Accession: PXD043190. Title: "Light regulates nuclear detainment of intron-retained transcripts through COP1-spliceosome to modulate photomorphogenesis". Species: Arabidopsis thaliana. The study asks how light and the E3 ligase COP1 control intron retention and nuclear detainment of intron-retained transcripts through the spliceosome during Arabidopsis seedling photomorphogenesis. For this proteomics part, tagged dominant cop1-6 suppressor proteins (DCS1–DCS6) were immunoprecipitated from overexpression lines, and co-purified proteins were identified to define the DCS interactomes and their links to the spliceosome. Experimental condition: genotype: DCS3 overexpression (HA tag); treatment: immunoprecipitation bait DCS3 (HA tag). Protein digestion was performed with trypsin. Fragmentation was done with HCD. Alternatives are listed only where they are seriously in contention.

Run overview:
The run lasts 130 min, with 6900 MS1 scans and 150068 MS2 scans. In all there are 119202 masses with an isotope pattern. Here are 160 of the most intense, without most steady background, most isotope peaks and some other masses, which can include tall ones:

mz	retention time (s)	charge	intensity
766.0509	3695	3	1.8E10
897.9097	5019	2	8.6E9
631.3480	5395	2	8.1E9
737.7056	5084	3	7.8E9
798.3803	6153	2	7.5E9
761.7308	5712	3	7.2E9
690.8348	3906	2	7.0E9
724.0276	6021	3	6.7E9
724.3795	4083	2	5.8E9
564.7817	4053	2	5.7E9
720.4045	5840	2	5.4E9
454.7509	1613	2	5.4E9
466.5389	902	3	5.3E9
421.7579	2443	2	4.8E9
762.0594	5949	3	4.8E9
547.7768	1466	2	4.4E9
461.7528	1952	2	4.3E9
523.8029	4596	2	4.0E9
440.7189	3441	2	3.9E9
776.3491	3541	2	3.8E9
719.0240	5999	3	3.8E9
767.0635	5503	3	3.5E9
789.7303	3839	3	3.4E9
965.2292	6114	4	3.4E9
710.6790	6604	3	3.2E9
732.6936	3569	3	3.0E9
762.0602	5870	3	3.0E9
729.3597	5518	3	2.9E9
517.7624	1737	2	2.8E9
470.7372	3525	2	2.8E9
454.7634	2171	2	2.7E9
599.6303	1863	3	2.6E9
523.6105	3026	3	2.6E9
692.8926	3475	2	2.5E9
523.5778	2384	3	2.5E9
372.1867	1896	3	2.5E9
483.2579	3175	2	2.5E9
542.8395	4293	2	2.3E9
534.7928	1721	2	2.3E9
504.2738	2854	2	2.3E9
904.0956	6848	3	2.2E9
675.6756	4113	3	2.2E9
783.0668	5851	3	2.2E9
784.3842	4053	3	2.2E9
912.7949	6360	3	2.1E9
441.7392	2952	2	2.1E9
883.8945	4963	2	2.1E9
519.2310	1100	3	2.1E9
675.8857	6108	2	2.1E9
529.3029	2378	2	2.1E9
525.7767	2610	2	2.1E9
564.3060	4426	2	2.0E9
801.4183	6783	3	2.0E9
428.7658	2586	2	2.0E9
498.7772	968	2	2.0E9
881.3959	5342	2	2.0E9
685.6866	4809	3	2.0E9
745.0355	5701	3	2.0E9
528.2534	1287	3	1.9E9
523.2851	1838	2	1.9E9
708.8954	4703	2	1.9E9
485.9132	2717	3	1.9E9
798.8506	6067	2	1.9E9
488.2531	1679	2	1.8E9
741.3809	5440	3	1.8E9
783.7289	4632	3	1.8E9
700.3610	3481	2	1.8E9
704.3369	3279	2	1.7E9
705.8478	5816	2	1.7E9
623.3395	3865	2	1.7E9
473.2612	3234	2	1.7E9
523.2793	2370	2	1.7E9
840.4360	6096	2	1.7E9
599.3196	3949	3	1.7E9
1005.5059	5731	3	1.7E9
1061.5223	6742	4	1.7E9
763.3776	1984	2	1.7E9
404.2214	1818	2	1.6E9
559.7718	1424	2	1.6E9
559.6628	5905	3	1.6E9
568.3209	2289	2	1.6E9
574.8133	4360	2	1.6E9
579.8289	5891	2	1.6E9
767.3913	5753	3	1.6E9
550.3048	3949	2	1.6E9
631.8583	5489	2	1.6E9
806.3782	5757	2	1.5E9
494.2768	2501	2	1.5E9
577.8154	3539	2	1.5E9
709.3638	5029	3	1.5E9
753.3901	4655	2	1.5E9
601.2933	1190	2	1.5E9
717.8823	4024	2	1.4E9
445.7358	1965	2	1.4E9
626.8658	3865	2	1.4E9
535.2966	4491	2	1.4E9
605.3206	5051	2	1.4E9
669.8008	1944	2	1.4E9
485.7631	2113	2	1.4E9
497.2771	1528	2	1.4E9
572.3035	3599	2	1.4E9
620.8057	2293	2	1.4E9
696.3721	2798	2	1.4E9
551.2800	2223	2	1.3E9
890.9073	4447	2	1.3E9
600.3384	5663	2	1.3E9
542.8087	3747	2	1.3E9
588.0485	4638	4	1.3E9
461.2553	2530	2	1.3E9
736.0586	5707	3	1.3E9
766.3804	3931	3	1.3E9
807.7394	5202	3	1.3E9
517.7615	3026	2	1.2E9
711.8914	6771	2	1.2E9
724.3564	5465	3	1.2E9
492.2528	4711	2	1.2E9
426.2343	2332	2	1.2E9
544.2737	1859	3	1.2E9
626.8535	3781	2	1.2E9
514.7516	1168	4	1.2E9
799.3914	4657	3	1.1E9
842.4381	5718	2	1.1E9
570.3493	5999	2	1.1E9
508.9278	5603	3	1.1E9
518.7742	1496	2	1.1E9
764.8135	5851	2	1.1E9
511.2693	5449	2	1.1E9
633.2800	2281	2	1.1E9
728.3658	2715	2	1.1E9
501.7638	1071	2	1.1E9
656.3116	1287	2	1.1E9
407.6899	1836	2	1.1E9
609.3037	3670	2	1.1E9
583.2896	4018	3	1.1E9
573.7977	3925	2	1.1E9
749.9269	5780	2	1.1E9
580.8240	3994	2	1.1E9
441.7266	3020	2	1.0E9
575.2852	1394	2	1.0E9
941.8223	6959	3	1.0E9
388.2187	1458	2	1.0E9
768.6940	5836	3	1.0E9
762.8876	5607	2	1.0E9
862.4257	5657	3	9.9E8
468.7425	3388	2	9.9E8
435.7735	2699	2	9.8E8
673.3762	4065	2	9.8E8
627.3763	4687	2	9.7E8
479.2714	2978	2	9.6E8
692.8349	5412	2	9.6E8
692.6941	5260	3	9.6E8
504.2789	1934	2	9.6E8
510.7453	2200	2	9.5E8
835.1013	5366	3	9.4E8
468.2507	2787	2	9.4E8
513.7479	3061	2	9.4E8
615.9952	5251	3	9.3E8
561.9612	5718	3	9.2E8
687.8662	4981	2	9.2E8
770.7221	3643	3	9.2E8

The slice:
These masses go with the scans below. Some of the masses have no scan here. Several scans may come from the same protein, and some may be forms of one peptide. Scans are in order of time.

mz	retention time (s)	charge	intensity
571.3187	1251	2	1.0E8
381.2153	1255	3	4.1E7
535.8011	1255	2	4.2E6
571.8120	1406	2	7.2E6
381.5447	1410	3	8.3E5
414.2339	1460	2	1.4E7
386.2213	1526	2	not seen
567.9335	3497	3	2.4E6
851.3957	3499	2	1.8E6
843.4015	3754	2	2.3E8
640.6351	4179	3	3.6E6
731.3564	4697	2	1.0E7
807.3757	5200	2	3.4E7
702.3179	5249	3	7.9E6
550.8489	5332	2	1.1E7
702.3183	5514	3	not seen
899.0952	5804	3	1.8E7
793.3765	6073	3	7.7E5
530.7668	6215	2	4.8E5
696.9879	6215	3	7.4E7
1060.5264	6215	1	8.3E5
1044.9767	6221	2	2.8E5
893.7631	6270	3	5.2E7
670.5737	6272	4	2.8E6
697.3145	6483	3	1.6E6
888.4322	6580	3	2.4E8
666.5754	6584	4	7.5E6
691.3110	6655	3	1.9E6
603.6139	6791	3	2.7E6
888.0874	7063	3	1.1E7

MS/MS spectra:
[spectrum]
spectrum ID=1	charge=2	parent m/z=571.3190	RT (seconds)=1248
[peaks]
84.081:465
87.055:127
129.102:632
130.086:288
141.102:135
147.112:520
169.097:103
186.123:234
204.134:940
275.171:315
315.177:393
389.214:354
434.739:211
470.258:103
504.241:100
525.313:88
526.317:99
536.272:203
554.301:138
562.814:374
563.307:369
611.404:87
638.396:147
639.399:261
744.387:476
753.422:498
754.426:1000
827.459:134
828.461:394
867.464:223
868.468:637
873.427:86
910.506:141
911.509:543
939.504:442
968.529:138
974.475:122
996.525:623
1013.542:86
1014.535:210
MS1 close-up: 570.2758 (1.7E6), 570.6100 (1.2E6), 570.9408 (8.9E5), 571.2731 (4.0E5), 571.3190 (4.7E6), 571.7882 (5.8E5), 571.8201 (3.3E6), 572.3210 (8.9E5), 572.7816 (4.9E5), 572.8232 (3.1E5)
Possible sequences:
1. ASRPLLDNAGK (confidence 0.99)
From: DExH-box ATP-dependent RNA helicase DExH12 (BRR2A, Q9SYP1)
Peak labels:
84.081  imm. K-NH3
87.055  imm. N
129.102  y1-H2O
130.086  y1-NH3
147.112  y1
186.123  y2-H2O
204.134  y2
275.171  y3
315.177  b3
389.214  y4
504.241  y5
525.313  b5
638.396  b6
753.422  b7
827.459  y8
867.464  b8

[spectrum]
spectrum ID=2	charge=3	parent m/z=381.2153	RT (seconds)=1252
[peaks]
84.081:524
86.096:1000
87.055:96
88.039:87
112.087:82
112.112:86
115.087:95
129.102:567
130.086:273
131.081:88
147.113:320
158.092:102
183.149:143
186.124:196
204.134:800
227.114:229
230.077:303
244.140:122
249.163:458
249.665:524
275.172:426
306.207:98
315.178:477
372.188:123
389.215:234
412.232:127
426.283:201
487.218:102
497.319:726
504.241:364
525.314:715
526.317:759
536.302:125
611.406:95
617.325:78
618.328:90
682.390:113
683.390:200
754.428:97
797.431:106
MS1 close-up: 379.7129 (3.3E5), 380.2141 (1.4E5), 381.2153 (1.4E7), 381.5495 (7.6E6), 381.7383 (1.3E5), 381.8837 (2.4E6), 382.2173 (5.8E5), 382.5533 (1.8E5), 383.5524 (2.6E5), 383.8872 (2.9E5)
Same neutral mass as scan 1, in a different charge state and at about the same time. Recurring here: scan 1's b3, b5, y1, y2, y3, y4 and y5.
Possible sequences:
1. ASRPLLDNAGK (confidence 0.99)
From: DExH-box ATP-dependent RNA helicase DExH12 (BRR2A, Q9SYP1)
Peak labels:
84.081  imm. K-NH3
86.096  imm. L/I
87.055  imm. N
88.039  imm. D
112.087  imm. R-NH3
129.102  y1-H2O
130.086  y1-NH3
131.081  a2
147.113  y1
158.092  b3++
186.124  y2-H2O
204.134  y2
230.077  internal DN
244.140  internal SR
275.172  y3
315.178  b3
372.188  y4-NH3
389.215  y4
412.232  b4
487.218  y5-NH3
497.319  a5
504.241  y5
525.314  b5
617.325  y6

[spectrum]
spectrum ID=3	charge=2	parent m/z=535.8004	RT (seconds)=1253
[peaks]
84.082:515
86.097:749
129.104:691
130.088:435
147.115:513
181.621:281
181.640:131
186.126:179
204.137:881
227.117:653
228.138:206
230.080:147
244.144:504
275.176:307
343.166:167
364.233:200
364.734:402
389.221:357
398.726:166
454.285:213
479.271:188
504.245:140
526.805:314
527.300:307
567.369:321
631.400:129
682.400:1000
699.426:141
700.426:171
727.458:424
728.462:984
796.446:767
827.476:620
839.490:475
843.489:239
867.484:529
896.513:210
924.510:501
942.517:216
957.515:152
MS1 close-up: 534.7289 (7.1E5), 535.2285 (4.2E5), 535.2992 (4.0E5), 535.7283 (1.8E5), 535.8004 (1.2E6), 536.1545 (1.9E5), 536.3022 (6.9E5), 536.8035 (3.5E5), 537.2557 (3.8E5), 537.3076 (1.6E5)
Relative to scan 1, this peptide measures about 71.04 Da lighter. Shared peaks include that scan's y1, y2, y3, y4, y5 and y8. Moved by the same mass: scan 1's b3 to 244.144 (b2 here), b5 to 454.285 (b4 here), b6 to 567.369 (b5 here), b7 to 682.400 (b6 here).
Possible sequences:
1. SRPLLDNAGK (confidence 0.99)
From: DExH-box ATP-dependent RNA helicase DExH12 (BRR2A, Q9SYP1)
Peak labels:
84.082  imm. K-NH3
86.097  imm. L/I
129.104  y1-H2O
130.088  y1-NH3
147.115  y1
186.126  y2-H2O
204.137  y2
227.117  b2-NH3
230.080  internal DN
244.144  b2
275.176  y3
343.166  internal LDN
389.221  y4
398.726  b7++
454.285  b4
504.245  y5
526.805  p-H2O++
527.300  p-NH3++
567.369  b5
682.400  b6
796.446  b7
827.476  y8
839.490  a8
867.484  b8
896.513  a9
924.510  b9

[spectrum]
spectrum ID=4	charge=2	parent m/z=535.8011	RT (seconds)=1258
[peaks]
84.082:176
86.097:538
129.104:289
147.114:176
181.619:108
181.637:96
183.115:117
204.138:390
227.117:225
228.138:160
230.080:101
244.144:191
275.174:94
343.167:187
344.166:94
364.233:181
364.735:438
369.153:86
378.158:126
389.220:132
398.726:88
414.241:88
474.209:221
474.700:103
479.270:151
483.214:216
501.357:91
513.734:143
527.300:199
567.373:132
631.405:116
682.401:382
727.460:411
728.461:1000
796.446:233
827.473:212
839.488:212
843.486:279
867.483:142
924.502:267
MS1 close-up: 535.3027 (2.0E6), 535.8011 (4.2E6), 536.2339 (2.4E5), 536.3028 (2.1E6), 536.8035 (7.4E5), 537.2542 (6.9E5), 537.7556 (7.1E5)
The same precursor as scan 3 and at about the same time. Shared peaks include scan 3's b7++, b8, b9, y1, y2, y3, y4 and y8.
Possible sequences:
1. SRPLLDNAGK (confidence 0.99)
From: DExH-box ATP-dependent RNA helicase DExH12 (BRR2A, Q9SYP1)
Peak labels:
84.082  imm. K-NH3
86.097  imm. L/I
129.104  y1-H2O
147.114  y1
204.138  y2
227.117  b2-NH3
244.144  b2
275.174  y3
343.167  internal LDN
389.220  y4
398.726  b7++
414.241  y8++
527.300  p-NH3++
567.373  b5
682.401  b6
796.446  b7
827.473  y8
839.488  a8
867.483  b8
924.502  b9

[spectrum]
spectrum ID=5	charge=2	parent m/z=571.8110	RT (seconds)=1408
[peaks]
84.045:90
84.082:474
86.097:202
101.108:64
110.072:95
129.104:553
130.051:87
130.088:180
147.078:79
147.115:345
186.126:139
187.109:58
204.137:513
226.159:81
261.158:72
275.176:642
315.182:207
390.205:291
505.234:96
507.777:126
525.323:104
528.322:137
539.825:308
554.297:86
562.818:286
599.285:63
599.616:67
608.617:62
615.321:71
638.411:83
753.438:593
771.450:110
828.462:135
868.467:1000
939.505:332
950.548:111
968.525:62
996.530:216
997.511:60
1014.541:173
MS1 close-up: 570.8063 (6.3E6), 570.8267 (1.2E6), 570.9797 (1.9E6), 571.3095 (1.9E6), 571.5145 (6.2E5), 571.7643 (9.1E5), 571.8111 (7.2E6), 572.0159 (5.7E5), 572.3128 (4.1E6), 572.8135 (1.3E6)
Against scan 2, the neutral mass is about 0.98 Da heavier. Shared peaks include that scan's b3, b5, y1, y2 and y3. Shifted by that mass: scan 2's y4 to 390.205, y5 to 505.234.
Possible sequences:
1. ASRPLLDN(+0.98)AGK (confidence 0.99)
From: DExH-box ATP-dependent RNA helicase DExH12 (BRR2A, Q9SYP1)
Peak labels:
84.082  imm. K-NH3
86.097  imm. L/I
101.108  imm. K
129.104  y1-H2O
130.088  y1-NH3
147.115  y1
186.126  y2-H2O
187.109  y2-NH3
204.137  y2
275.176  y3
315.182  b3
390.205  y4
505.234  y5
525.323  b5
562.818  p-H2O++
638.411  b6
753.438  b7
828.462  y8
868.467  b8
939.505  b9
996.530  b10

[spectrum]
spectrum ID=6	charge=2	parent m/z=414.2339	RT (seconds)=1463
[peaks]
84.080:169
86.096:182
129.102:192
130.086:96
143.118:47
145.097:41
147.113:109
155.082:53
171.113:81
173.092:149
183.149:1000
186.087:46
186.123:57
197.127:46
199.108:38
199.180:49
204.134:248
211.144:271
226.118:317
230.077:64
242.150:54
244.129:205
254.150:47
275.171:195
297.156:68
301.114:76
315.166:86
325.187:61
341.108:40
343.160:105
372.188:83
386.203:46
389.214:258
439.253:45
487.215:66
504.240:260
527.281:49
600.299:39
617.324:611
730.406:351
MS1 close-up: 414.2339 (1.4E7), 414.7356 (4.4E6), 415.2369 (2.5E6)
Compared with scan 3, this peptide measures about 243.13 Da lighter. Shared peaks include that scan's y1, y2, y3, y4 and y5.
Possible sequences:
1. PLLDNAGK (confidence 0.99)
From: DExH-box ATP-dependent RNA helicase DExH12 (BRR2A, Q9SYP1)
Peak labels:
84.080  imm. K-NH3
86.096  imm. L/I
129.102  y1-H2O
130.086  y1-NH3
147.113  y1
183.149  a2
186.087  internal NA
186.123  y2-H2O
204.134  y2
211.144  b2
230.077  internal DN
275.171  y3
301.114  internal DNA
343.160  internal LDN
372.188  y4-NH3
389.214  y4
439.253  b4
487.215  y5-NH3
504.240  y5
600.299  y6-NH3
617.324  y6
730.406  y7

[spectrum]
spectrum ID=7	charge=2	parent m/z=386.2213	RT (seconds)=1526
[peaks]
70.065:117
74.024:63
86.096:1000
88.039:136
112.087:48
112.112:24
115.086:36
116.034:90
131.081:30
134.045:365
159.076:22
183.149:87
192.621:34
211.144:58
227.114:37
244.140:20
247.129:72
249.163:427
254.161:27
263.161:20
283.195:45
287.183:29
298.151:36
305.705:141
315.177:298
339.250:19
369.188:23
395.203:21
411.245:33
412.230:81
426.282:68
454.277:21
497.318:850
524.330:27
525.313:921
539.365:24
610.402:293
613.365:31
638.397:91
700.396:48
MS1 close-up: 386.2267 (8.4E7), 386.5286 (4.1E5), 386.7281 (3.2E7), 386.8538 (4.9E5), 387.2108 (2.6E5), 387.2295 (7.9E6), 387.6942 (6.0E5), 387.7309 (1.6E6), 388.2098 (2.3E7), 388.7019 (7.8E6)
Compared with scan 1, the neutral mass is about 370.20 Da lighter. The peaks in common include scan 1's b3, b5 and b6. Moved by the same mass: scan 1's y5 to 134.045 (y1 here).
Possible sequences:
1. ASRPLLD (confidence 0.99)
From: DExH-box ATP-dependent RNA helicase DExH12 (BRR2A, Q9SYP1)
Peak labels:
70.065  imm. P
86.096  imm. L/I
88.039  imm. D
112.087  imm. R-NH3
116.034  y1-H2O
131.081  a2
134.045  y1
159.076  b2
183.149  internal PL-CO
211.144  internal PL
244.140  internal SR
247.129  y2
254.161  internal RP
263.161  b5++
287.183  a3
298.151  b3-NH3
315.177  b3
395.203  b4-NH3
412.230  b4
454.277  internal SRPL
497.318  a5
525.313  b5
610.402  a6
613.365  y5
638.397  b6
700.396  y6

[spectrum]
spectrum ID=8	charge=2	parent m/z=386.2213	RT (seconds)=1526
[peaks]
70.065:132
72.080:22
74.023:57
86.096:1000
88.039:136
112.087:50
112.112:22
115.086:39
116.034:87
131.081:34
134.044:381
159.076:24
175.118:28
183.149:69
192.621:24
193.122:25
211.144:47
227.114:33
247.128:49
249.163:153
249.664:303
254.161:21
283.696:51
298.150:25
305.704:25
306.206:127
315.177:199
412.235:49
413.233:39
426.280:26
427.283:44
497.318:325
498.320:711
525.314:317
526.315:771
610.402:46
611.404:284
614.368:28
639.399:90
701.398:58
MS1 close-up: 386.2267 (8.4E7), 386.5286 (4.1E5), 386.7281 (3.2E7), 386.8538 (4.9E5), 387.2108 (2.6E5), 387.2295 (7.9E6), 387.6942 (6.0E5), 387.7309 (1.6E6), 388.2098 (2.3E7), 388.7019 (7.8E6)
Same precursor as scan 7 and at about the same time. Recurring here: scan 7's b2, b3, b5, y1 and y2.
Possible sequences:
1. ASRPLLD (confidence 0.95)
From: DExH-box ATP-dependent RNA helicase DExH12 (BRR2A, Q9SYP1)
Peak labels:
70.065  imm. P
86.096  imm. L/I
88.039  imm. D
112.087  imm. R-NH3
116.034  y1-H2O
131.081  a2
134.044  y1
159.076  b2
247.128  y2
298.150  b3-NH3
315.177  b3
497.318  a5
525.314  b5

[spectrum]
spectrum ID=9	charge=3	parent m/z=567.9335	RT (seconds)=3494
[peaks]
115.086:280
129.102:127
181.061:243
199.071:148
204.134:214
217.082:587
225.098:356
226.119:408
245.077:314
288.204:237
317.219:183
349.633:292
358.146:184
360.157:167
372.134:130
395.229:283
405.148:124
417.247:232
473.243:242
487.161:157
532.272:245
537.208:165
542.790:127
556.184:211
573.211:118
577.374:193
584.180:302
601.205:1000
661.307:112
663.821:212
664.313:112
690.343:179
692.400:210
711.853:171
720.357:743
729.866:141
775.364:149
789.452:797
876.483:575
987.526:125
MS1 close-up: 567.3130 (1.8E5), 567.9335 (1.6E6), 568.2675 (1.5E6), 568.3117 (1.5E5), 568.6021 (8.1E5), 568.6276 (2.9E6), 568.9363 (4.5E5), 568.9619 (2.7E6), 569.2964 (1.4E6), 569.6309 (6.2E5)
Possible sequences:
1. SHM(+15.99)DNPQSPDFLLGK (confidence 0.99)
From: DExH-box ATP-dependent RNA helicase DExH12 (BRR2A, Q9SYP1)
Peak labels:
129.102  y1-H2O
204.134  y2
225.098  b2
226.119  internal PQ
317.219  y3
349.633  b6++
360.157  internal PDF
372.134  b3
395.229  y7++
405.148  b7-NH3++
473.243  internal PDFL
487.161  b4
537.208  b5-CH4SO
542.790  y10-NH3++
573.211  a5
577.374  y5
584.180  b5-NH3
601.205  b5
692.400  y6
789.452  y7
876.483  y8

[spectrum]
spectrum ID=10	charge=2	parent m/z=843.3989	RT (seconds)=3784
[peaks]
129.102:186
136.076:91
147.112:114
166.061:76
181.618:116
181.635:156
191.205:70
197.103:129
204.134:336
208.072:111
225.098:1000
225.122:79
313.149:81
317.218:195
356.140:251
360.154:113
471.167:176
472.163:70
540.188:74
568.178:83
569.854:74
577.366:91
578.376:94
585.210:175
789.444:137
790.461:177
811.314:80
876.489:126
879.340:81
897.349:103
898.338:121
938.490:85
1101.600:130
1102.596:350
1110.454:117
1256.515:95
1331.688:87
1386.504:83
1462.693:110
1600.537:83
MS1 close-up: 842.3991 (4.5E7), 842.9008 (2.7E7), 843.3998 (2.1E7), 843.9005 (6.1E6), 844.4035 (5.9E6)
Compared with scan 9, the neutral mass is about 16.00 Da lighter. Shared peaks include that scan's b2, y2, y3, y5, y7 and y8. Shifted by that mass: that scan's b3 to 356.140, b4 to 471.167, b5 to 585.210.
Possible sequences:
1. SHMDNPQSPDFLLGK (confidence 0.99)
From: DExH-box ATP-dependent RNA helicase DExH12 (BRR2A, Q9SYP1)
Peak labels:
129.102  y1-H2O
147.112  y1
197.103  a2
204.134  y2
225.098  b2
313.149  internal PQS
317.218  y3
356.140  b3
360.154  internal PDF
471.167  b4
568.178  b5-NH3
577.366  y5
585.210  b5
789.444  y7
876.489  y8
879.340  b8-H2O
897.349  b8
1101.600  y10
1256.515  b11

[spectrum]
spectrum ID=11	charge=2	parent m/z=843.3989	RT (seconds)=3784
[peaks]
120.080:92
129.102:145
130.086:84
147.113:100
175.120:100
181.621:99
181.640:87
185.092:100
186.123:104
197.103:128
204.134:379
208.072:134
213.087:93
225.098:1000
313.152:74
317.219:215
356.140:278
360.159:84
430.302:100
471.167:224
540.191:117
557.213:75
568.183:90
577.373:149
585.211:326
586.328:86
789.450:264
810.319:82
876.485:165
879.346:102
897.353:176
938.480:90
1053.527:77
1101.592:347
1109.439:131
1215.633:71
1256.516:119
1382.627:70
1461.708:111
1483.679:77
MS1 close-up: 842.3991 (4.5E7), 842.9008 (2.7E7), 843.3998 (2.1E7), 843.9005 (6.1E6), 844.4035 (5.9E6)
Same precursor as scan 10 and at about the same time. Recurring here: scan 10's b11, y1, y2, y3, y5, y7, y8 and y10.
Possible sequences:
1. SHMDNPQSPDFLLGK (confidence 0.99)
From: DExH-box ATP-dependent RNA helicase DExH12 (BRR2A, Q9SYP1)
Peak labels:
120.080  imm. F
129.102  y1-H2O
130.086  y1-NH3
147.113  y1
185.092  internal SP
186.123  y2-H2O
197.103  a2
204.134  y2
213.087  internal PD
225.098  b2
313.152  internal PQS
317.219  y3
356.140  b3
430.302  y4
471.167  b4
557.213  a5
568.183  b5-NH3
577.373  y5
585.211  b5
586.328  internal PDFLL
789.450  y7
810.319  b7
876.485  y8
879.346  b8-H2O
897.353  b8
1101.592  y10
1109.439  b10
1215.633  y11
1256.516  b11
1461.708  y13

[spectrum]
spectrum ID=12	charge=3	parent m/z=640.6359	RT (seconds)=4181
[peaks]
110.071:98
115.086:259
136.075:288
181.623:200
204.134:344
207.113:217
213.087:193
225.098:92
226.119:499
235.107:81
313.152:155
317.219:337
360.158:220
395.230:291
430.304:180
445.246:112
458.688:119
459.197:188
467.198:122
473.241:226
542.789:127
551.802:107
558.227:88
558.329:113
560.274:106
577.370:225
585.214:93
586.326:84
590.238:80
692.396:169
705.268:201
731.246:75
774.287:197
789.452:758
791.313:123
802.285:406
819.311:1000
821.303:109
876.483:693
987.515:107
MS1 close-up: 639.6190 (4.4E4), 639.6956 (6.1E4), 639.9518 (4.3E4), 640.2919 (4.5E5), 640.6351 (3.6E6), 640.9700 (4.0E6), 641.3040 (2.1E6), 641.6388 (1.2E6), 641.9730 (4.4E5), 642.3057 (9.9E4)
Compared with scan 10, this peptide measures about 234.10 Da heavier. The peaks in common include scan 10's y2, y3, y5, y7 and y8. Shifted by that mass: that scan's b2 to 459.197 (b4 here), b3 to 590.238 (b5 here), b4 to 705.268 (b6 here), b5 to 819.311 (b7 here).
Possible sequences:
1. AYSHMDNPQSPDFLLGK (confidence 0.99)
From: DExH-box ATP-dependent RNA helicase DExH12 (BRR2A, Q9SYP1)
Peak labels:
110.071  imm. H
136.075  imm. Y
204.134  y2
207.113  a2
213.087  internal PD
225.098  internal SH
226.119  internal PQ
235.107  b2
313.152  internal PQS
317.219  y3
360.158  internal PDF
395.230  y7++
430.304  y4
458.688  b8++
459.197  b4
473.241  internal PDFL
542.789  y10-NH3++
577.370  y5
586.326  internal PDFLL
590.238  b5
692.396  y6
705.268  b6
789.452  y7
791.313  a7
802.285  b7-NH3
819.311  b7
876.483  y8
987.515  y9-NH3

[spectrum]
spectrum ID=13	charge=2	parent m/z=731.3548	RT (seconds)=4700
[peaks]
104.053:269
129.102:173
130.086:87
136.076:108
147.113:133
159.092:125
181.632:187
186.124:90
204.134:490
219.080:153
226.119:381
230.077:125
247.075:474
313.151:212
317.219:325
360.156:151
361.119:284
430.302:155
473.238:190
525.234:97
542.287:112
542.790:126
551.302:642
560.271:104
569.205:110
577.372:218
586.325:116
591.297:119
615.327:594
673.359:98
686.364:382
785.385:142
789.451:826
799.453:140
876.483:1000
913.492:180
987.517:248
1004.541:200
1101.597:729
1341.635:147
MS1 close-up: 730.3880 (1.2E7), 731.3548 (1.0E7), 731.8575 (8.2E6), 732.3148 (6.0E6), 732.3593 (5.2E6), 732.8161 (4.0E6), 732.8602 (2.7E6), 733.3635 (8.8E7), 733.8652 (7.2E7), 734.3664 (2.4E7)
Against scan 10, the neutral mass is about 224.09 Da lighter. The peaks in common include scan 10's y1, y2, y3, y5, y7, y8 and y10. Shifted by that mass: scan 10's b4 to 247.075 (b2 here), b5 to 361.119 (b3 here).
Possible sequences:
1. MDNPQSPDFLLGK (confidence 0.99)
From: DExH-box ATP-dependent RNA helicase DExH12 (BRR2A, Q9SYP1)
Peak labels:
104.053  imm. M
129.102  y1-H2O
130.086  y1-NH3
147.113  y1
186.124  y2-H2O
204.134  y2
219.080  a2
226.119  internal PQ
230.077  internal DN
247.075  b2
313.151  internal PQS
317.219  y3
360.156  internal PDF
361.119  b3
430.302  y4
473.238  internal PDFL
525.234  internal PQSPD
542.790  y10-NH3++
551.302  y10++
569.205  b5-NH3
577.372  y5
586.325  internal PDFLL
789.451  y7
876.483  y8
987.517  y9-NH3
1004.541  y9
1101.597  y10

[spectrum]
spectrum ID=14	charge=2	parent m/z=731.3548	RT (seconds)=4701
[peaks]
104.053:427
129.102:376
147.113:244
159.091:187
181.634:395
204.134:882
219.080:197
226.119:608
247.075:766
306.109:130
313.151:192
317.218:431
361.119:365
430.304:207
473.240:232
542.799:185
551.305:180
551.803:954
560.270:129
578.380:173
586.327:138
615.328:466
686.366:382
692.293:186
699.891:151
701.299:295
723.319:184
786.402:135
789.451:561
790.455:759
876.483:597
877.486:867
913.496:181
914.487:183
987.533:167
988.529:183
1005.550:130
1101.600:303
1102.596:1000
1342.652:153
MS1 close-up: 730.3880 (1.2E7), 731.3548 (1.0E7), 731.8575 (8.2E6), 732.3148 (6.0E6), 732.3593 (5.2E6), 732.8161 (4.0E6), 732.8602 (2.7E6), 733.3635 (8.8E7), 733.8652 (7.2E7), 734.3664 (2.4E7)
The same precursor as scan 13 and at about the same time. Recurring here: scan 13's y1, y2, y3, y4, y7, y8, y10 and y10++.
Possible sequences:
1. MDNPQSPDFLLGK (confidence 0.99)
From: DExH-box ATP-dependent RNA helicase DExH12 (BRR2A, Q9SYP1)
Peak labels:
104.053  imm. M
129.102  y1-H2O
147.113  y1
204.134  y2
219.080  a2
247.075  b2
313.151  internal PQS
317.218  y3
361.119  b3
430.304  y4
473.240  internal PDFL
551.305  y10++
586.327  internal PDFLL
789.451  y7
876.483  y8
1101.600  y10

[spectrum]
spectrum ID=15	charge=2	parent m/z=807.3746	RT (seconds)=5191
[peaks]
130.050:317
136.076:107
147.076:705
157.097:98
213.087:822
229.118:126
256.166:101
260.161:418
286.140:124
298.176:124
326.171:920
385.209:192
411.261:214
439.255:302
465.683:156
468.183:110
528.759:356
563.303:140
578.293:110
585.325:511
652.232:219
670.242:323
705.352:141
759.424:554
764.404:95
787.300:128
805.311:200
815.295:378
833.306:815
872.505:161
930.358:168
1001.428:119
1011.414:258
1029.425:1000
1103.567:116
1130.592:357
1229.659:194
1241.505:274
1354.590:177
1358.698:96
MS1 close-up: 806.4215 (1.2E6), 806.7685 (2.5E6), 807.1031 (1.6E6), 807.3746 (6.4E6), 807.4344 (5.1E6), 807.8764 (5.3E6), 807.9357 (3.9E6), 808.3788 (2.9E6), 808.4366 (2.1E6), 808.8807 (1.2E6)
Possible sequences:
1. ENSHSDYPVPDLLQ (confidence 0.99)
From: DExH-box ATP-dependent RNA helicase DExH12 (BRR2A, Q9SYP1)
Peak labels:
130.050  y1-NH3
136.076  imm. Y
147.076  y1
213.087  internal PD
229.118  internal DL
260.161  y2
326.171  internal PDL
439.255  internal PDLL
465.683  b8++
468.183  b4
585.325  y5
652.232  b6-H2O
670.242  b6
805.311  a7
815.295  b7-H2O
833.306  b7
930.358  b8
1001.428  a9
1011.414  b9-H2O
1029.425  b9
1241.505  b11
1354.590  b12

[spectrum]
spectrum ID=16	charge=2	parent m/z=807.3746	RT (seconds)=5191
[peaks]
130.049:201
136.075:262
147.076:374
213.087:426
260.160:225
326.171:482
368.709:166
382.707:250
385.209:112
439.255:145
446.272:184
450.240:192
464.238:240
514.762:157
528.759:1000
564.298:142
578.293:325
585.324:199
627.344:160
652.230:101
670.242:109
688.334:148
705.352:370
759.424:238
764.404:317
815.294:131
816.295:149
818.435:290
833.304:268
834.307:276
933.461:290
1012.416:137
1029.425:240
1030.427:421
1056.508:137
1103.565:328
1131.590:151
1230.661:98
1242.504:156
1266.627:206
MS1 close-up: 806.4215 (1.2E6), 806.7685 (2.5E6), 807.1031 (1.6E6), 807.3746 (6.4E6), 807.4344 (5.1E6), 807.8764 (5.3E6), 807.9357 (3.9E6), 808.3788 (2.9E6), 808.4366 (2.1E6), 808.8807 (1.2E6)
The same precursor as scan 15 and at about the same time. The peaks in common include that scan's b6, b7, b9, y1, y2 and y5.
Possible sequences:
1. ENSHSDYPVPDLLQ (confidence 0.90)
From: DExH-box ATP-dependent RNA helicase DExH12 (BRR2A, Q9SYP1)
Peak labels:
130.049  y1-NH3
136.075  imm. Y
147.076  y1
260.160  y2
326.171  internal PDL
439.255  internal PDLL
585.324  y5
652.230  b6-H2O
670.242  b6
815.294  b7-H2O
833.304  b7
834.307  b7 iso1
1029.425  b9

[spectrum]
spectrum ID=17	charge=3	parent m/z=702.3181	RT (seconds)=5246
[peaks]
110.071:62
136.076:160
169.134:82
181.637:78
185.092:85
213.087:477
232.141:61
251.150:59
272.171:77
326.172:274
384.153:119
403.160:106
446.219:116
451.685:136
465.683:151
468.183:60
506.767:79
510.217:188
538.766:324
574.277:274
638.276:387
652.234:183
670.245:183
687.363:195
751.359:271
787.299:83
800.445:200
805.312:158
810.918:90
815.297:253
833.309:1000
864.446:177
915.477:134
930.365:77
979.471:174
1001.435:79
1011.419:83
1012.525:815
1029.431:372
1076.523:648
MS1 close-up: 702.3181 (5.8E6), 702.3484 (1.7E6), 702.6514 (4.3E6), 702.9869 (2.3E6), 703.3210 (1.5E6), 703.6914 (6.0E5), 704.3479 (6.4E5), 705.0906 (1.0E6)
Relative to scan 15, the neutral mass is about 491.20 Da heavier. Shared peaks include that scan's b4, b6, b7, b8, b8++ and b9. Moved by the same mass: scan 15's y1 to 638.276 (y5 here), y2 to 751.359 (y6 here), y5 to 1076.523 (y9 here).
Possible sequences:
1. ENSHSDYPVPDLLQMM(+15.99)GR (confidence 0.60)
2. ENSHSDYPVPDLLQM(+15.99)MGR (confidence 0.40)
These differ only in where the modification sits.
From: DExH-box ATP-dependent RNA helicase DExH12 (BRR2A, Q9SYP1)
Peak labels (best match):
110.071  imm. H
136.076  imm. Y
185.092  internal PD-CO
213.087  internal PD
232.141  y2
326.172  internal PDL
446.219  y4-CH4SO
465.683  b8++
468.183  b4
506.767  y9-CH4SO++
510.217  y4
538.766  y9++
574.277  y5-CH4SO
638.276  y5
652.234  b6-H2O
670.245  b6
687.363  y6-CH4SO
751.359  y6
800.445  y7-CH4SO
805.312  a7
815.297  b7-H2O
833.309  b7
864.446  y7
915.477  y8-CH4SO
930.365  b8
979.471  y8
1001.435  a9
1011.419  b9-H2O
1012.525  y9-CH4SO
1029.431  b9
1076.523  y9

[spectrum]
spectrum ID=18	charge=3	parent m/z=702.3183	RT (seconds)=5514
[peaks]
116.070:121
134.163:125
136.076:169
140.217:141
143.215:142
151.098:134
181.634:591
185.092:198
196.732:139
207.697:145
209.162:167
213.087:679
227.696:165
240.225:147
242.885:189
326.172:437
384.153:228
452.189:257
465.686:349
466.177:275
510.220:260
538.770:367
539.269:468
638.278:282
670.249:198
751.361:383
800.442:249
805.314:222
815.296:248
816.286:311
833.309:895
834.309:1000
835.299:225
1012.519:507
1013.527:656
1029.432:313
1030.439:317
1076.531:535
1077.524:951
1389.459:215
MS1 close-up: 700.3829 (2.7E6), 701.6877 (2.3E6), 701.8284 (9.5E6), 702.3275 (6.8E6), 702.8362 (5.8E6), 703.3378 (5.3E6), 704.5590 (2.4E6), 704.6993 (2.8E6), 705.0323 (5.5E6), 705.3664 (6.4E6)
Possible sequences:
1. ENSHSDYPVPDLLQMM(+15.99)GR (confidence 0.45)
2. ENSHSDYPVPDLLQM(+15.99)MGR (confidence 0.45)
These differ only in where the modification sits.
From: DExH-box ATP-dependent RNA helicase DExH12 (BRR2A, Q9SYP1)
Peak labels (best match):
136.076  imm. Y
326.172  internal PDL
465.686  b8++
510.220  y4
538.770  y9++
539.269  y9++ iso1
638.278  y5
670.249  b6
751.361  y6
805.314  a7
815.296  b7-H2O
816.286  b7-NH3
833.309  b7
1029.432  b9
1030.439  b9 iso1
1076.531  y9

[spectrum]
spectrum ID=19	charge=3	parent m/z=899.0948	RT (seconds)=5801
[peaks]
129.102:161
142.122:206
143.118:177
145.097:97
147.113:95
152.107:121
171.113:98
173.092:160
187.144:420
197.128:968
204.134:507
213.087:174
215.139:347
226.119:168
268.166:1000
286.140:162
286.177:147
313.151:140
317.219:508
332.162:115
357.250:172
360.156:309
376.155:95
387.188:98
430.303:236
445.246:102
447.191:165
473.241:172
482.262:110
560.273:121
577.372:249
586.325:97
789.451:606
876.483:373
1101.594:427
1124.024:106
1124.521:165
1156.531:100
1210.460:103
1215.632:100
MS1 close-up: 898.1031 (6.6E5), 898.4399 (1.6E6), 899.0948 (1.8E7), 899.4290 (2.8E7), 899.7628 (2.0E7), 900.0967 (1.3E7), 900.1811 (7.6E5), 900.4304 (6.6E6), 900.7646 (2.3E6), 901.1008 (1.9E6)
Compared with scan 9, the neutral mass is about 993.48 Da heavier. Recurring here: that scan's y2, y3, y5, y7 and y8.
Possible sequences:
1. LTAVDLM(+15.99)AYSHM(+15.99)DNPQSPDFLLGK (confidence 0.90)
From: DExH-box ATP-dependent RNA helicase DExH12 (BRR2A, Q9SYP1)
Peak labels:
129.102  y1-H2O
143.118  internal AV-CO
145.097  internal TA-CO
147.113  y1
171.113  internal AV
173.092  internal TA
187.144  a2
197.128  b2-H2O
204.134  y2
213.087  internal PD
215.139  b2
226.119  internal PQ
268.166  b3-H2O
286.140  internal AVD
286.177  b3
313.151  internal PQS
317.219  y3
332.162  internal LM(+15.99)A
360.156  internal PDF
376.155  internal DLM(+15.99)
387.188  internal TAVD
430.303  y4
447.191  internal DLM(+15.99)A
473.241  internal PDFL
482.262  b5-H2O
577.372  y5
586.325  internal PDFLL
789.451  y7
876.483  y8
1101.594  y10
1215.632  y11

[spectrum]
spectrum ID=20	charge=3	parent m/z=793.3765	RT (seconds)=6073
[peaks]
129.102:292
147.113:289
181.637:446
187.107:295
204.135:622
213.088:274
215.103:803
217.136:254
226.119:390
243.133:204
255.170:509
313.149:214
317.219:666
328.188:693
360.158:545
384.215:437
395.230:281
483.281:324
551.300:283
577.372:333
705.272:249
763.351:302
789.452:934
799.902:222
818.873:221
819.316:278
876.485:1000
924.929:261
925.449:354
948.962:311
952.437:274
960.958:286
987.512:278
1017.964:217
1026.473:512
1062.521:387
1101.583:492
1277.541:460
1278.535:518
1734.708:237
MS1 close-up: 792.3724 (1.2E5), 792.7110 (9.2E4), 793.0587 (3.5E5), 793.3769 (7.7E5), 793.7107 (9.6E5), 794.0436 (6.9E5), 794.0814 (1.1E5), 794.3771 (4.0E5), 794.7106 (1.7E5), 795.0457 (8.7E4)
Against scan 12, the neutral mass is about 458.22 Da heavier. Shared peaks include that scan's y2, y3, y5, y7, y7++ and y8. Moved by the same mass: that scan's b7 to 1277.541 (b11 here).
Possible sequences:
1. VDLMAYSHMDNPQSPDFLLGK (confidence 0.99)
From: DExH-box ATP-dependent RNA helicase DExH12 (BRR2A, Q9SYP1)
Peak labels:
129.102  y1-H2O
147.113  y1
187.107  a2
204.135  y2
213.088  internal PD
215.103  b2
226.119  internal PQ
313.149  internal PQS
317.219  y3
328.188  b3
360.158  internal DLM
395.230  y7++
551.300  y10++
577.372  y5
789.452  y7
876.485  y8
924.929  y16++
987.512  y9-NH3
1277.541  b11
1278.535  b11 iso1

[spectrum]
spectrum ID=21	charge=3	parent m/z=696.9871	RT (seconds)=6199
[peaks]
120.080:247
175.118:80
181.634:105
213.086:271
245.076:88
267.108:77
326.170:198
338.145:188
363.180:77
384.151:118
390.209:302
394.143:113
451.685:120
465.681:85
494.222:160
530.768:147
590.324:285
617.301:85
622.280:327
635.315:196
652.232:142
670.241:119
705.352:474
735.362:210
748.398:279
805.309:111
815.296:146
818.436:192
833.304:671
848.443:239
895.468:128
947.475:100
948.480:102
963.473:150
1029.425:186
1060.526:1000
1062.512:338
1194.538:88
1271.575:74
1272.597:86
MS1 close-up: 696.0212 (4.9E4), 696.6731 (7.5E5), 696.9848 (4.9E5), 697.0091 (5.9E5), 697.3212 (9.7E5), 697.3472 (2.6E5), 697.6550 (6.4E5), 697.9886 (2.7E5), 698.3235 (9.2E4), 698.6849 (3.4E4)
Compared with scan 15, this peptide measures about 475.20 Da heavier. Recurring here: scan 15's b6, b7, b8++ and b9. Moved by the same mass: that scan's y1 to 622.280 (y5 here), y2 to 735.362 (y6 here), y5 to 1060.526 (y9 here).
Possible sequences:
1. ENSHSDYPVPDLLQMMGR (confidence 0.99)
From: DExH-box ATP-dependent RNA helicase DExH12 (BRR2A, Q9SYP1)
Peak labels:
175.118  y1
213.086  internal PD
326.170  internal PDL
363.180  y3
465.681  b8++
494.222  y4
530.768  y9++
622.280  y5
652.232  b6-H2O
670.241  b6
735.362  y6
805.309  a7
815.296  b7-H2O
833.304  b7
848.443  y7
963.473  y8
1029.425  b9
1060.526  y9
Probable second peptide in the scan: EHAPSIIFMDEIDSIGSAR [z=3] - b2 267.108, b3 338.145, y4 390.209, y6 590.324, b6 635.315, y7 705.352, b7 748.398, y8 818.436, b8 895.468, y9 947.475

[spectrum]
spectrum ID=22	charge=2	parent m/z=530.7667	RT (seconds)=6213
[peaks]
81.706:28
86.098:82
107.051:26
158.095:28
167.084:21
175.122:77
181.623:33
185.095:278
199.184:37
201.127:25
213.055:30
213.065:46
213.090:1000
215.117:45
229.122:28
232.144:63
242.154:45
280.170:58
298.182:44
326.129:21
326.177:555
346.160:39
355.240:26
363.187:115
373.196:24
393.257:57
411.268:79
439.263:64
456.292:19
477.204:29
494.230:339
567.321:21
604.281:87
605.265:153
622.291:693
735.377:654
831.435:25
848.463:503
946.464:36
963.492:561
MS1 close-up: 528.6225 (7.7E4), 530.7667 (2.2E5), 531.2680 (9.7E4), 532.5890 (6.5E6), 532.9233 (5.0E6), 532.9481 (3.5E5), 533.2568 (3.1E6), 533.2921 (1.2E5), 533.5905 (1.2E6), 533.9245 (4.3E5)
Relative to scan 21, the neutral mass is about 1028.42 Da lighter. The two peak together, so the shorter may have broken off the longer in the ion source. The peaks in common include scan 21's y1, y3, y4, y5, y6, y7 and y8.
Possible sequences:
1. PDLLQMMGR (confidence 0.99)
From: DExH-box ATP-dependent RNA helicase DExH12 (BRR2A, Q9SYP1)
Peak labels:
86.098  imm. L/I
158.095  y1-NH3
175.122  y1
185.095  a2
201.127  internal DL-CO
213.090  b2
215.117  y2-NH3
229.122  internal DL
232.144  y2
242.154  internal LQ
298.182  a3
326.177  b3
346.160  y3-NH3
355.240  internal LLQ
363.187  y3
373.196  internal LQM
411.268  a4
439.263  b4
477.204  y4-NH3
494.230  y4
567.321  b5
605.265  y5-NH3
622.291  y5
735.377  y6
831.435  y7-NH3
848.463  y7
946.464  y8-NH3
963.492  y8

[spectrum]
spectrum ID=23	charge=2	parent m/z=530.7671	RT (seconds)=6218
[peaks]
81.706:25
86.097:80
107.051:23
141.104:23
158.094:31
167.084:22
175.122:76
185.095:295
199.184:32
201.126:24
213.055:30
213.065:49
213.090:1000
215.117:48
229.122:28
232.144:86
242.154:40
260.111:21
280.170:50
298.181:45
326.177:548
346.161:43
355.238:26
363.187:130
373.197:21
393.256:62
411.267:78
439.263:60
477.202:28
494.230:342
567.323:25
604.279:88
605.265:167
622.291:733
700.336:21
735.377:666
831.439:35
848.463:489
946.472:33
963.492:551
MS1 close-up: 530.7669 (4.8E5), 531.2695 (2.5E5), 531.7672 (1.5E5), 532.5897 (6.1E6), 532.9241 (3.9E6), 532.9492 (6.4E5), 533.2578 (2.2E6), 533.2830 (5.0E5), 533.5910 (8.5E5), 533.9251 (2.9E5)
Same precursor as scan 22 and at about the same time. Recurring here: scan 22's y1, y2, y3, y4, y5, y6, y7 and y8.
Possible sequences:
1. PDLLQMMGR (confidence 0.99)
From: DExH-box ATP-dependent RNA helicase DExH12 (BRR2A, Q9SYP1)
Peak labels:
86.097  imm. L/I
158.094  y1-NH3
175.122  y1
185.095  a2
201.126  internal DL-CO
213.090  b2
215.117  y2-NH3
229.122  internal DL
232.144  y2
242.154  internal LQ
260.111  internal QM
298.181  a3
326.177  b3
346.161  y3-NH3
355.238  internal LLQ
363.187  y3
373.197  internal LQM
411.267  a4
439.263  b4
477.202  y4-NH3
494.230  y4
567.323  b5
605.265  y5-NH3
622.291  y5
735.377  y6
831.439  y7-NH3
848.463  y7
946.472  y8-NH3
963.492  y8

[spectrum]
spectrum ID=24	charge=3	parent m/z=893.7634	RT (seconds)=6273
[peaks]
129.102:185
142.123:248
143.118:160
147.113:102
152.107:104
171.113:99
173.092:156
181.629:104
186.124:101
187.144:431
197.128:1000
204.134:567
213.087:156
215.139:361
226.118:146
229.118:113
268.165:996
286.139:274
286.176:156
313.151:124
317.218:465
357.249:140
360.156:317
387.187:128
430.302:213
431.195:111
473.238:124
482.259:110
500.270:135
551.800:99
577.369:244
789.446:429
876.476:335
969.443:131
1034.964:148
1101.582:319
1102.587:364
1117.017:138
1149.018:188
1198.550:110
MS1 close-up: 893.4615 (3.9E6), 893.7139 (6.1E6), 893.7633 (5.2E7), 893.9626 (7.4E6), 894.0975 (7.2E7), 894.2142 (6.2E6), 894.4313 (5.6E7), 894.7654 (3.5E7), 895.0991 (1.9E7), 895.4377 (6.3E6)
Against scan 19, the neutral mass is about 15.99 Da lighter. Shared peaks include scan 19's y1, y2, y3, y4, y5, y7, y8 and y10.
Possible sequences:
1. LTAVDLMAYSHM(+15.99)DNPQSPDFLLGK (confidence 0.50)
2. LTAVDLM(+15.99)AYSHMDNPQSPDFLLGK (confidence 0.35)
These differ only in where the modification sits.
From: DExH-box ATP-dependent RNA helicase DExH12 (BRR2A, Q9SYP1)
Peak labels (best match):
129.102  y1-H2O
143.118  internal AV-CO
147.113  y1
171.113  internal AV
173.092  internal TA
186.124  y2-H2O
187.144  a2
197.128  b2-H2O
204.134  y2
213.087  internal PD
215.139  b2
226.118  internal PQ
229.118  internal DL
268.165  b3-H2O
286.139  internal AVD
286.176  b3
313.151  internal PQS
317.218  y3
360.156  internal DLM
387.187  internal TAVD
430.302  y4
431.195  internal DLMA
473.238  internal PDFL
482.259  b5-H2O
500.270  b5
577.369  y5
789.446  y7
876.476  y8
1101.582  y10
1102.587  y10 iso1

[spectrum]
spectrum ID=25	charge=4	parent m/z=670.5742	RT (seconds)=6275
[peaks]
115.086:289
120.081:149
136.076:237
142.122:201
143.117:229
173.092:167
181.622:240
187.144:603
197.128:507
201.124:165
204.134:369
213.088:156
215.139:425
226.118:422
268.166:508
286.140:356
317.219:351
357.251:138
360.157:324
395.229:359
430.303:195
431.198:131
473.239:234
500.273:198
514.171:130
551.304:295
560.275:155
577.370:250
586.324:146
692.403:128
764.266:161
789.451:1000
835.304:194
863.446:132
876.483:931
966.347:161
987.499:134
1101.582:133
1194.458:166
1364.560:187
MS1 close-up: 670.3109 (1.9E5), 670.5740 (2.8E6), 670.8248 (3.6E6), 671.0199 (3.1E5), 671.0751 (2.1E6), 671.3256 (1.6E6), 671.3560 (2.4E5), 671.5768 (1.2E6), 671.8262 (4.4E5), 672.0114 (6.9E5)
Possible sequences:
1. LTAVDLM(+15.99)AYSHMDNPQSPDFLLGK (confidence 0.45)
2. LTAVDLMAYSHM(+15.99)DNPQSPDFLLGK (confidence 0.45)
These differ only in where the modification sits.
From: DExH-box ATP-dependent RNA helicase DExH12 (BRR2A, Q9SYP1)
Peak labels (best match):
120.081  imm. F
136.076  imm. Y
173.092  internal TA
187.144  a2
197.128  b2-H2O
204.134  y2
213.088  internal PD
215.139  b2
226.118  internal PQ
268.166  b3-H2O
286.140  internal AVD
317.219  y3
360.157  internal PDF
395.229  y7++
430.303  y4
473.239  internal PDFL
500.273  b5
551.304  y10++
577.370  y5
586.324  internal PDFLL
692.403  y6
789.451  y7
876.483  y8
1101.582  y10

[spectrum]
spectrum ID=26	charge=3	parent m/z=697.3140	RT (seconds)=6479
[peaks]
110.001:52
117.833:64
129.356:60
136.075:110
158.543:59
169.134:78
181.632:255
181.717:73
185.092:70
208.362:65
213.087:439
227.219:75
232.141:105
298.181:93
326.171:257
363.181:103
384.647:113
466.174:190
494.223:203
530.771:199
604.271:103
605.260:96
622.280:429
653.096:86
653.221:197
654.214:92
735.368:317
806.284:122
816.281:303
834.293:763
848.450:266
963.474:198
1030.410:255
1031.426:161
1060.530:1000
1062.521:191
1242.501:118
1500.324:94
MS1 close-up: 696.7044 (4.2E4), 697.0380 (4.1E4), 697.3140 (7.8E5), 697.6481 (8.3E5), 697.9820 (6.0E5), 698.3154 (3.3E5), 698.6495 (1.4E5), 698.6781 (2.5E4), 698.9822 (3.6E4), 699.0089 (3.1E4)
Compared with scan 21, this peptide measures about 0.98 Da heavier. The peaks in common include that scan's y3, y4, y5, y6, y7, y8, y9 and y9++. Shifted by that mass, divided by the ion's charge: that scan's b7 to 834.293, b8++ to 466.174, b9 to 1030.410.
Possible sequences:
1. EN(+0.98)SHSDYPVPDLLQMMGR (confidence 0.90)
From: DExH-box ATP-dependent RNA helicase DExH12 (BRR2A, Q9SYP1)
Peak labels:
136.075  imm. Y
185.092  internal PD-CO
213.087  internal PD
232.141  y2
326.171  internal PDL
363.181  y3
466.174  b8++
494.223  y4
530.771  y9++
605.260  y5-NH3
622.280  y5
653.221  b6-H2O
735.368  y6
816.281  b7-H2O
834.293  b7
848.450  y7
963.474  y8
1030.410  b9
1060.530  y9
1242.501  b11

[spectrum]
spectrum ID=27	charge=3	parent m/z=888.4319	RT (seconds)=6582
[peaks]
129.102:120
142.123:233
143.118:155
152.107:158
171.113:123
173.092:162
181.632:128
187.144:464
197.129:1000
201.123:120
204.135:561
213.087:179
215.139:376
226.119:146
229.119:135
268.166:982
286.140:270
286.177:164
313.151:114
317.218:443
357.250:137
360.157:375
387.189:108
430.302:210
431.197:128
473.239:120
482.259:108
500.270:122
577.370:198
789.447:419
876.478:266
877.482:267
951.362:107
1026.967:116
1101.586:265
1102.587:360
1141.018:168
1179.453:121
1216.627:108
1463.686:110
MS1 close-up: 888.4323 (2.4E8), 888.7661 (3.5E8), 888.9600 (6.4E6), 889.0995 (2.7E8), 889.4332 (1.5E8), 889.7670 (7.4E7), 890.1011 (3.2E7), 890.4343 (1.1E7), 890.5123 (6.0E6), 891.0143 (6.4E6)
Against scan 19, the neutral mass is about 31.99 Da lighter. Recurring here: scan 19's b3, y2, y3, y4, y5, y7, y8 and y10.
Possible sequences:
1. LTAVDLMAYSHMDNPQSPDFLLGK (confidence 0.90)
From: DExH-box ATP-dependent RNA helicase DExH12 (BRR2A, Q9SYP1)
Peak labels:
129.102  y1-H2O
143.118  internal AV-CO
171.113  internal AV
173.092  internal TA
187.144  a2
197.129  b2-H2O
201.123  internal DL-CO
204.135  y2
213.087  internal PD
215.139  b2
226.119  internal PQ
229.119  internal DL
268.166  b3-H2O
286.140  internal AVD
286.177  b3
313.151  internal PQS
317.218  y3
360.157  internal DLM
387.189  internal TAVD
430.302  y4
431.197  internal DLMA
473.239  internal PDFL
482.259  b5-H2O
500.270  b5
577.370  y5
789.447  y7
876.478  y8
877.482  y8 iso1
1101.586  y10
1102.587  y10 iso1

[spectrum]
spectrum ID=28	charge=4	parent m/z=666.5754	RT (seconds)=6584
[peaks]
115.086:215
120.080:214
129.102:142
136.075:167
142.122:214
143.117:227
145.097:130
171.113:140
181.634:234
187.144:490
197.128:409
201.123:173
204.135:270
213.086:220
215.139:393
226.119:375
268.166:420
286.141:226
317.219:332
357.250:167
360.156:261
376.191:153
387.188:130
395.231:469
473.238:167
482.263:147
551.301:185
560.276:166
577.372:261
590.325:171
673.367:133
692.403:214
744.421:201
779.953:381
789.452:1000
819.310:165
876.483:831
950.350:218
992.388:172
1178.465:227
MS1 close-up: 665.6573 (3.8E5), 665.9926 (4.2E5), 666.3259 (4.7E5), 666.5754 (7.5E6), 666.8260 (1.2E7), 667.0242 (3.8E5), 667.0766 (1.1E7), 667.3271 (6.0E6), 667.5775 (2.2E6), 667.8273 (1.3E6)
The same neutral mass as scan 27, at another charge and at about the same time. The peaks in common include that scan's b2, y2, y3, y5, y7 and y8.
Possible sequences:
1. LTAVDLMAYSHMDNPQSPDFLLGK (confidence 0.90)
From: DExH-box ATP-dependent RNA helicase DExH12 (BRR2A, Q9SYP1)
Peak labels:
120.080  imm. F
129.102  y1-H2O
136.075  imm. Y
143.117  internal AV-CO
171.113  internal AV
187.144  a2
197.128  b2-H2O
204.135  y2
213.086  internal PD
215.139  b2
226.119  internal PQ
268.166  b3-H2O
286.141  internal AVD
317.219  y3
360.156  internal PDF
387.188  internal TAVD
395.231  y7++
473.238  internal PDFL
482.263  b5-H2O
551.301  y10++
577.372  y5
692.403  y6
789.452  y7
876.483  y8

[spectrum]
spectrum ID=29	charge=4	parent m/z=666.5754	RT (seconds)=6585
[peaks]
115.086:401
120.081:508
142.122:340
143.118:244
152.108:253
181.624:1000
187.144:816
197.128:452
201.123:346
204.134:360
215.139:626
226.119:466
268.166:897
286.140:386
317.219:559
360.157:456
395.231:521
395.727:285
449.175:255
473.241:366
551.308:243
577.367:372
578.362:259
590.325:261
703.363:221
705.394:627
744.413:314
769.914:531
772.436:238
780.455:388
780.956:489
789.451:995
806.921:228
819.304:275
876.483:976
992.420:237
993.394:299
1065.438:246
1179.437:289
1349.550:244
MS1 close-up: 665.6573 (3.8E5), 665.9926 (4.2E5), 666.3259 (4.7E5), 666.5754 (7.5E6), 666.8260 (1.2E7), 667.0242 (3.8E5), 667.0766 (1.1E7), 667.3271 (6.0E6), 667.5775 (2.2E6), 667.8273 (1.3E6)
Same precursor as scan 28 and at about the same time. The peaks in common include that scan's b2, y2, y3, y5, y7, y7++ and y8.
Possible sequences:
1. LTAVDLMAYSHMDNPQSPDFLLGK (confidence 0.90)
From: DExH-box ATP-dependent RNA helicase DExH12 (BRR2A, Q9SYP1)
Peak labels:
120.081  imm. F
187.144  a2
197.128  b2-H2O
204.134  y2
215.139  b2
226.119  internal PQ
268.166  b3-H2O
286.140  internal AVD
317.219  y3
360.157  internal DLM
395.231  y7++
473.241  internal PDFL
577.367  y5
789.451  y7
876.483  y8

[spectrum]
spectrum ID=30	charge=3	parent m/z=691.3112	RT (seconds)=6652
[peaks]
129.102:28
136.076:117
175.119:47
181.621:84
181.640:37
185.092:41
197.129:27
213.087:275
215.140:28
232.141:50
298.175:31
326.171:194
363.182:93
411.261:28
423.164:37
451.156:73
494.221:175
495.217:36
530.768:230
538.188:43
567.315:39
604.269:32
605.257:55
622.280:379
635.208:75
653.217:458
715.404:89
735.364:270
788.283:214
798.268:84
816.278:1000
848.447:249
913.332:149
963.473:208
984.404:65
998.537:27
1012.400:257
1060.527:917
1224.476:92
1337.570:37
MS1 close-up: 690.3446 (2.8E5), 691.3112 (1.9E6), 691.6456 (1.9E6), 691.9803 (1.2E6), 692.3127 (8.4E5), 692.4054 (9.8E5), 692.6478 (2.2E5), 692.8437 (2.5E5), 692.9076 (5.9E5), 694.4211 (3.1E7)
Relative to scan 21, the neutral mass is about 17.03 Da lighter. Recurring here: scan 21's y3, y4, y5, y6, y7, y8, y9 and y9++. Moved by the same mass: scan 21's b6 to 653.217, b7 to 816.278, b9 to 1012.400.
Possible sequences:
1. EN(-17.03)SHSDYPVPDLLQMMGR (confidence 0.70)
From: DExH-box ATP-dependent RNA helicase DExH12 (BRR2A, Q9SYP1), if the peptide is right
Peak labels:
136.076  imm. Y
175.119  y1
185.092  internal PD-CO
197.129  internal PV
213.087  internal PD
232.141  y2
326.171  internal PDL
363.182  y3
423.164  a4
451.156  b4
494.221  y4
530.768  y9++
538.188  b5
567.315  internal PDLLQ
605.257  y5-NH3
622.280  y5
635.208  b6-H2O
653.217  b6
735.364  y6
788.283  a7
798.268  b7-H2O
816.278  b7
848.447  y7
913.332  b8
963.473  y8
984.404  a9
1012.400  b9
1060.527  y9
1224.476  b11
1337.570  b12

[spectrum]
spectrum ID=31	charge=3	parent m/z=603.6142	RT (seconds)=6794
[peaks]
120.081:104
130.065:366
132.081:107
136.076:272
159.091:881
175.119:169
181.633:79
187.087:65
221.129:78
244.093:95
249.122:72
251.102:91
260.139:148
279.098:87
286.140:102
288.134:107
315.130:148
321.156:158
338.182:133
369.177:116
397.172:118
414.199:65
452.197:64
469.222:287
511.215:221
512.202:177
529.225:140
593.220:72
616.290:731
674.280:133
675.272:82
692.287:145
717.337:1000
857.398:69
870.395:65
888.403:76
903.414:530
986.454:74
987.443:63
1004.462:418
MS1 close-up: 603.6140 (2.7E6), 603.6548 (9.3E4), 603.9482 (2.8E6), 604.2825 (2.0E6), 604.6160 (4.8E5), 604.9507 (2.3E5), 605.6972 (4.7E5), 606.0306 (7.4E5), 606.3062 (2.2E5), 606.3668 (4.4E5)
Possible sequences:
1. QDAVDYLTWTFMYR (confidence 0.99)
From: DExH-box ATP-dependent RNA helicase DExH12 (BRR2A, Q9SYP1)
Peak labels:
120.081  imm. F
136.076  imm. Y
159.091  imm. W
175.119  y1
221.129  internal TF-CO
244.093  b2
249.122  internal TF
251.102  internal DY-CO
260.139  internal TW-CO
279.098  internal DY
286.140  internal DAV
288.134  internal TW
315.130  b3
321.156  y2-NH3
338.182  y2
397.172  b4-NH3
414.199  b4
452.197  y3-NH3
469.222  y3
511.215  b5-H2O
512.202  b5-NH3
529.225  b5
616.290  y4
674.280  b6-H2O
692.287  b6
717.337  y5
888.403  b8-H2O
903.414  y6
986.454  y7-H2O
987.443  y7-NH3
1004.462  y7

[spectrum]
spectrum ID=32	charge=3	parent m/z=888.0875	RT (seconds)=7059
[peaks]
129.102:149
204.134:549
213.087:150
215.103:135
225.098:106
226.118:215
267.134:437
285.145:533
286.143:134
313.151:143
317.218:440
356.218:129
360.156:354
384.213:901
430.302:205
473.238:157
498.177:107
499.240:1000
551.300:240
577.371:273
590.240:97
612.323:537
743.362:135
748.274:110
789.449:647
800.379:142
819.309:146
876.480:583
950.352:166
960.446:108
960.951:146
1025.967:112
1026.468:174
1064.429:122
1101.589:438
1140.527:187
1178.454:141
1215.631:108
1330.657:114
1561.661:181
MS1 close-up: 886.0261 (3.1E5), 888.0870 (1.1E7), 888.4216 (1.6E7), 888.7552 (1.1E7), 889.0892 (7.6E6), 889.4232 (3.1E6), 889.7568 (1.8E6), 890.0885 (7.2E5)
Possible sequences: unknown

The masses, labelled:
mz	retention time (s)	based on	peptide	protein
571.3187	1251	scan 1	ASRPLLDNAGK	BRR2A
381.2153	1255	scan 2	ASRPLLDNAGK	BRR2A
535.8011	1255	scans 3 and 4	SRPLLDNAGK	BRR2A
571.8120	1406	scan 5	ASRPLLDN(+0.98)AGK	BRR2A
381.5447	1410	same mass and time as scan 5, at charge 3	ASRPLLDN(+0.98)AGK	BRR2A
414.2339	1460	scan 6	PLLDNAGK	BRR2A
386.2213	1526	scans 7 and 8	ASRPLLD	BRR2A
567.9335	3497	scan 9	SHM(+15.99)DNPQSPDFLLGK	BRR2A
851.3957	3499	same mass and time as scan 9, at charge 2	SHM(+15.99)DNPQSPDFLLGK	BRR2A
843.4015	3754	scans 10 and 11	SHMDNPQSPDFLLGK	BRR2A
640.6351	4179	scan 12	AYSHMDNPQSPDFLLGK	BRR2A
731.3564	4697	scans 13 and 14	MDNPQSPDFLLGK	BRR2A
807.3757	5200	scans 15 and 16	ENSHSDYPVPDLLQ	BRR2A
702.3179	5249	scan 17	ENSHSDYPVPDLLQMM(+15.99)GR (site uncertain)	BRR2A
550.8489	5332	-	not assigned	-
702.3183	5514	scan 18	ENSHSDYPVPDLLQMM(+15.99)GR (site uncertain)	BRR2A
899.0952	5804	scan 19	LTAVDLM(+15.99)AYSHM(+15.99)DNPQSPDFLLGK	BRR2A
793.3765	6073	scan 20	VDLMAYSHMDNPQSPDFLLGK	BRR2A
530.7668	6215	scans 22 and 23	PDLLQMMGR	BRR2A
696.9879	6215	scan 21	ENSHSDYPVPDLLQMMGR	BRR2A
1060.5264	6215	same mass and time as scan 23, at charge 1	PDLLQMMGR	BRR2A
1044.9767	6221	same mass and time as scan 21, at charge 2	ENSHSDYPVPDLLQMMGR	BRR2A
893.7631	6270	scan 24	LTAVDLMAYSHM(+15.99)DNPQSPDFLLGK (site uncertain)	BRR2A
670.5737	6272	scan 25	LTAVDLM(+15.99)AYSHMDNPQSPDFLLGK (site uncertain)	BRR2A
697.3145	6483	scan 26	EN(+0.98)SHSDYPVPDLLQMMGR	BRR2A
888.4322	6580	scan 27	LTAVDLMAYSHMDNPQSPDFLLGK	BRR2A
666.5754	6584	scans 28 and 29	LTAVDLMAYSHMDNPQSPDFLLGK	BRR2A
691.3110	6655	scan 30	EN(-17.03)SHSDYPVPDLLQMMGR (uncertain)	BRR2A, if the peptide is right
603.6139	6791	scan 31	QDAVDYLTWTFMYR	BRR2A
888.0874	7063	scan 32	not assigned	-

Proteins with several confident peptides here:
- Scans 1, 2, 3, 4, 5, 6, 7, 8, 9, 10, 11, 12, 13, 14, 15, 16, 17, 18, 19, 20, 21, 22, 23, 24, 25, 26, 27, 28, 29 and 31: 13 peptides of DExH-box ATP-dependent RNA helicase DExH12 (BRR2A, Q9SYP1). These scans cover residues 1597-1620, 1700-1728 and 1776-1789 of its 2171 residues. Scan 30 may belong here too.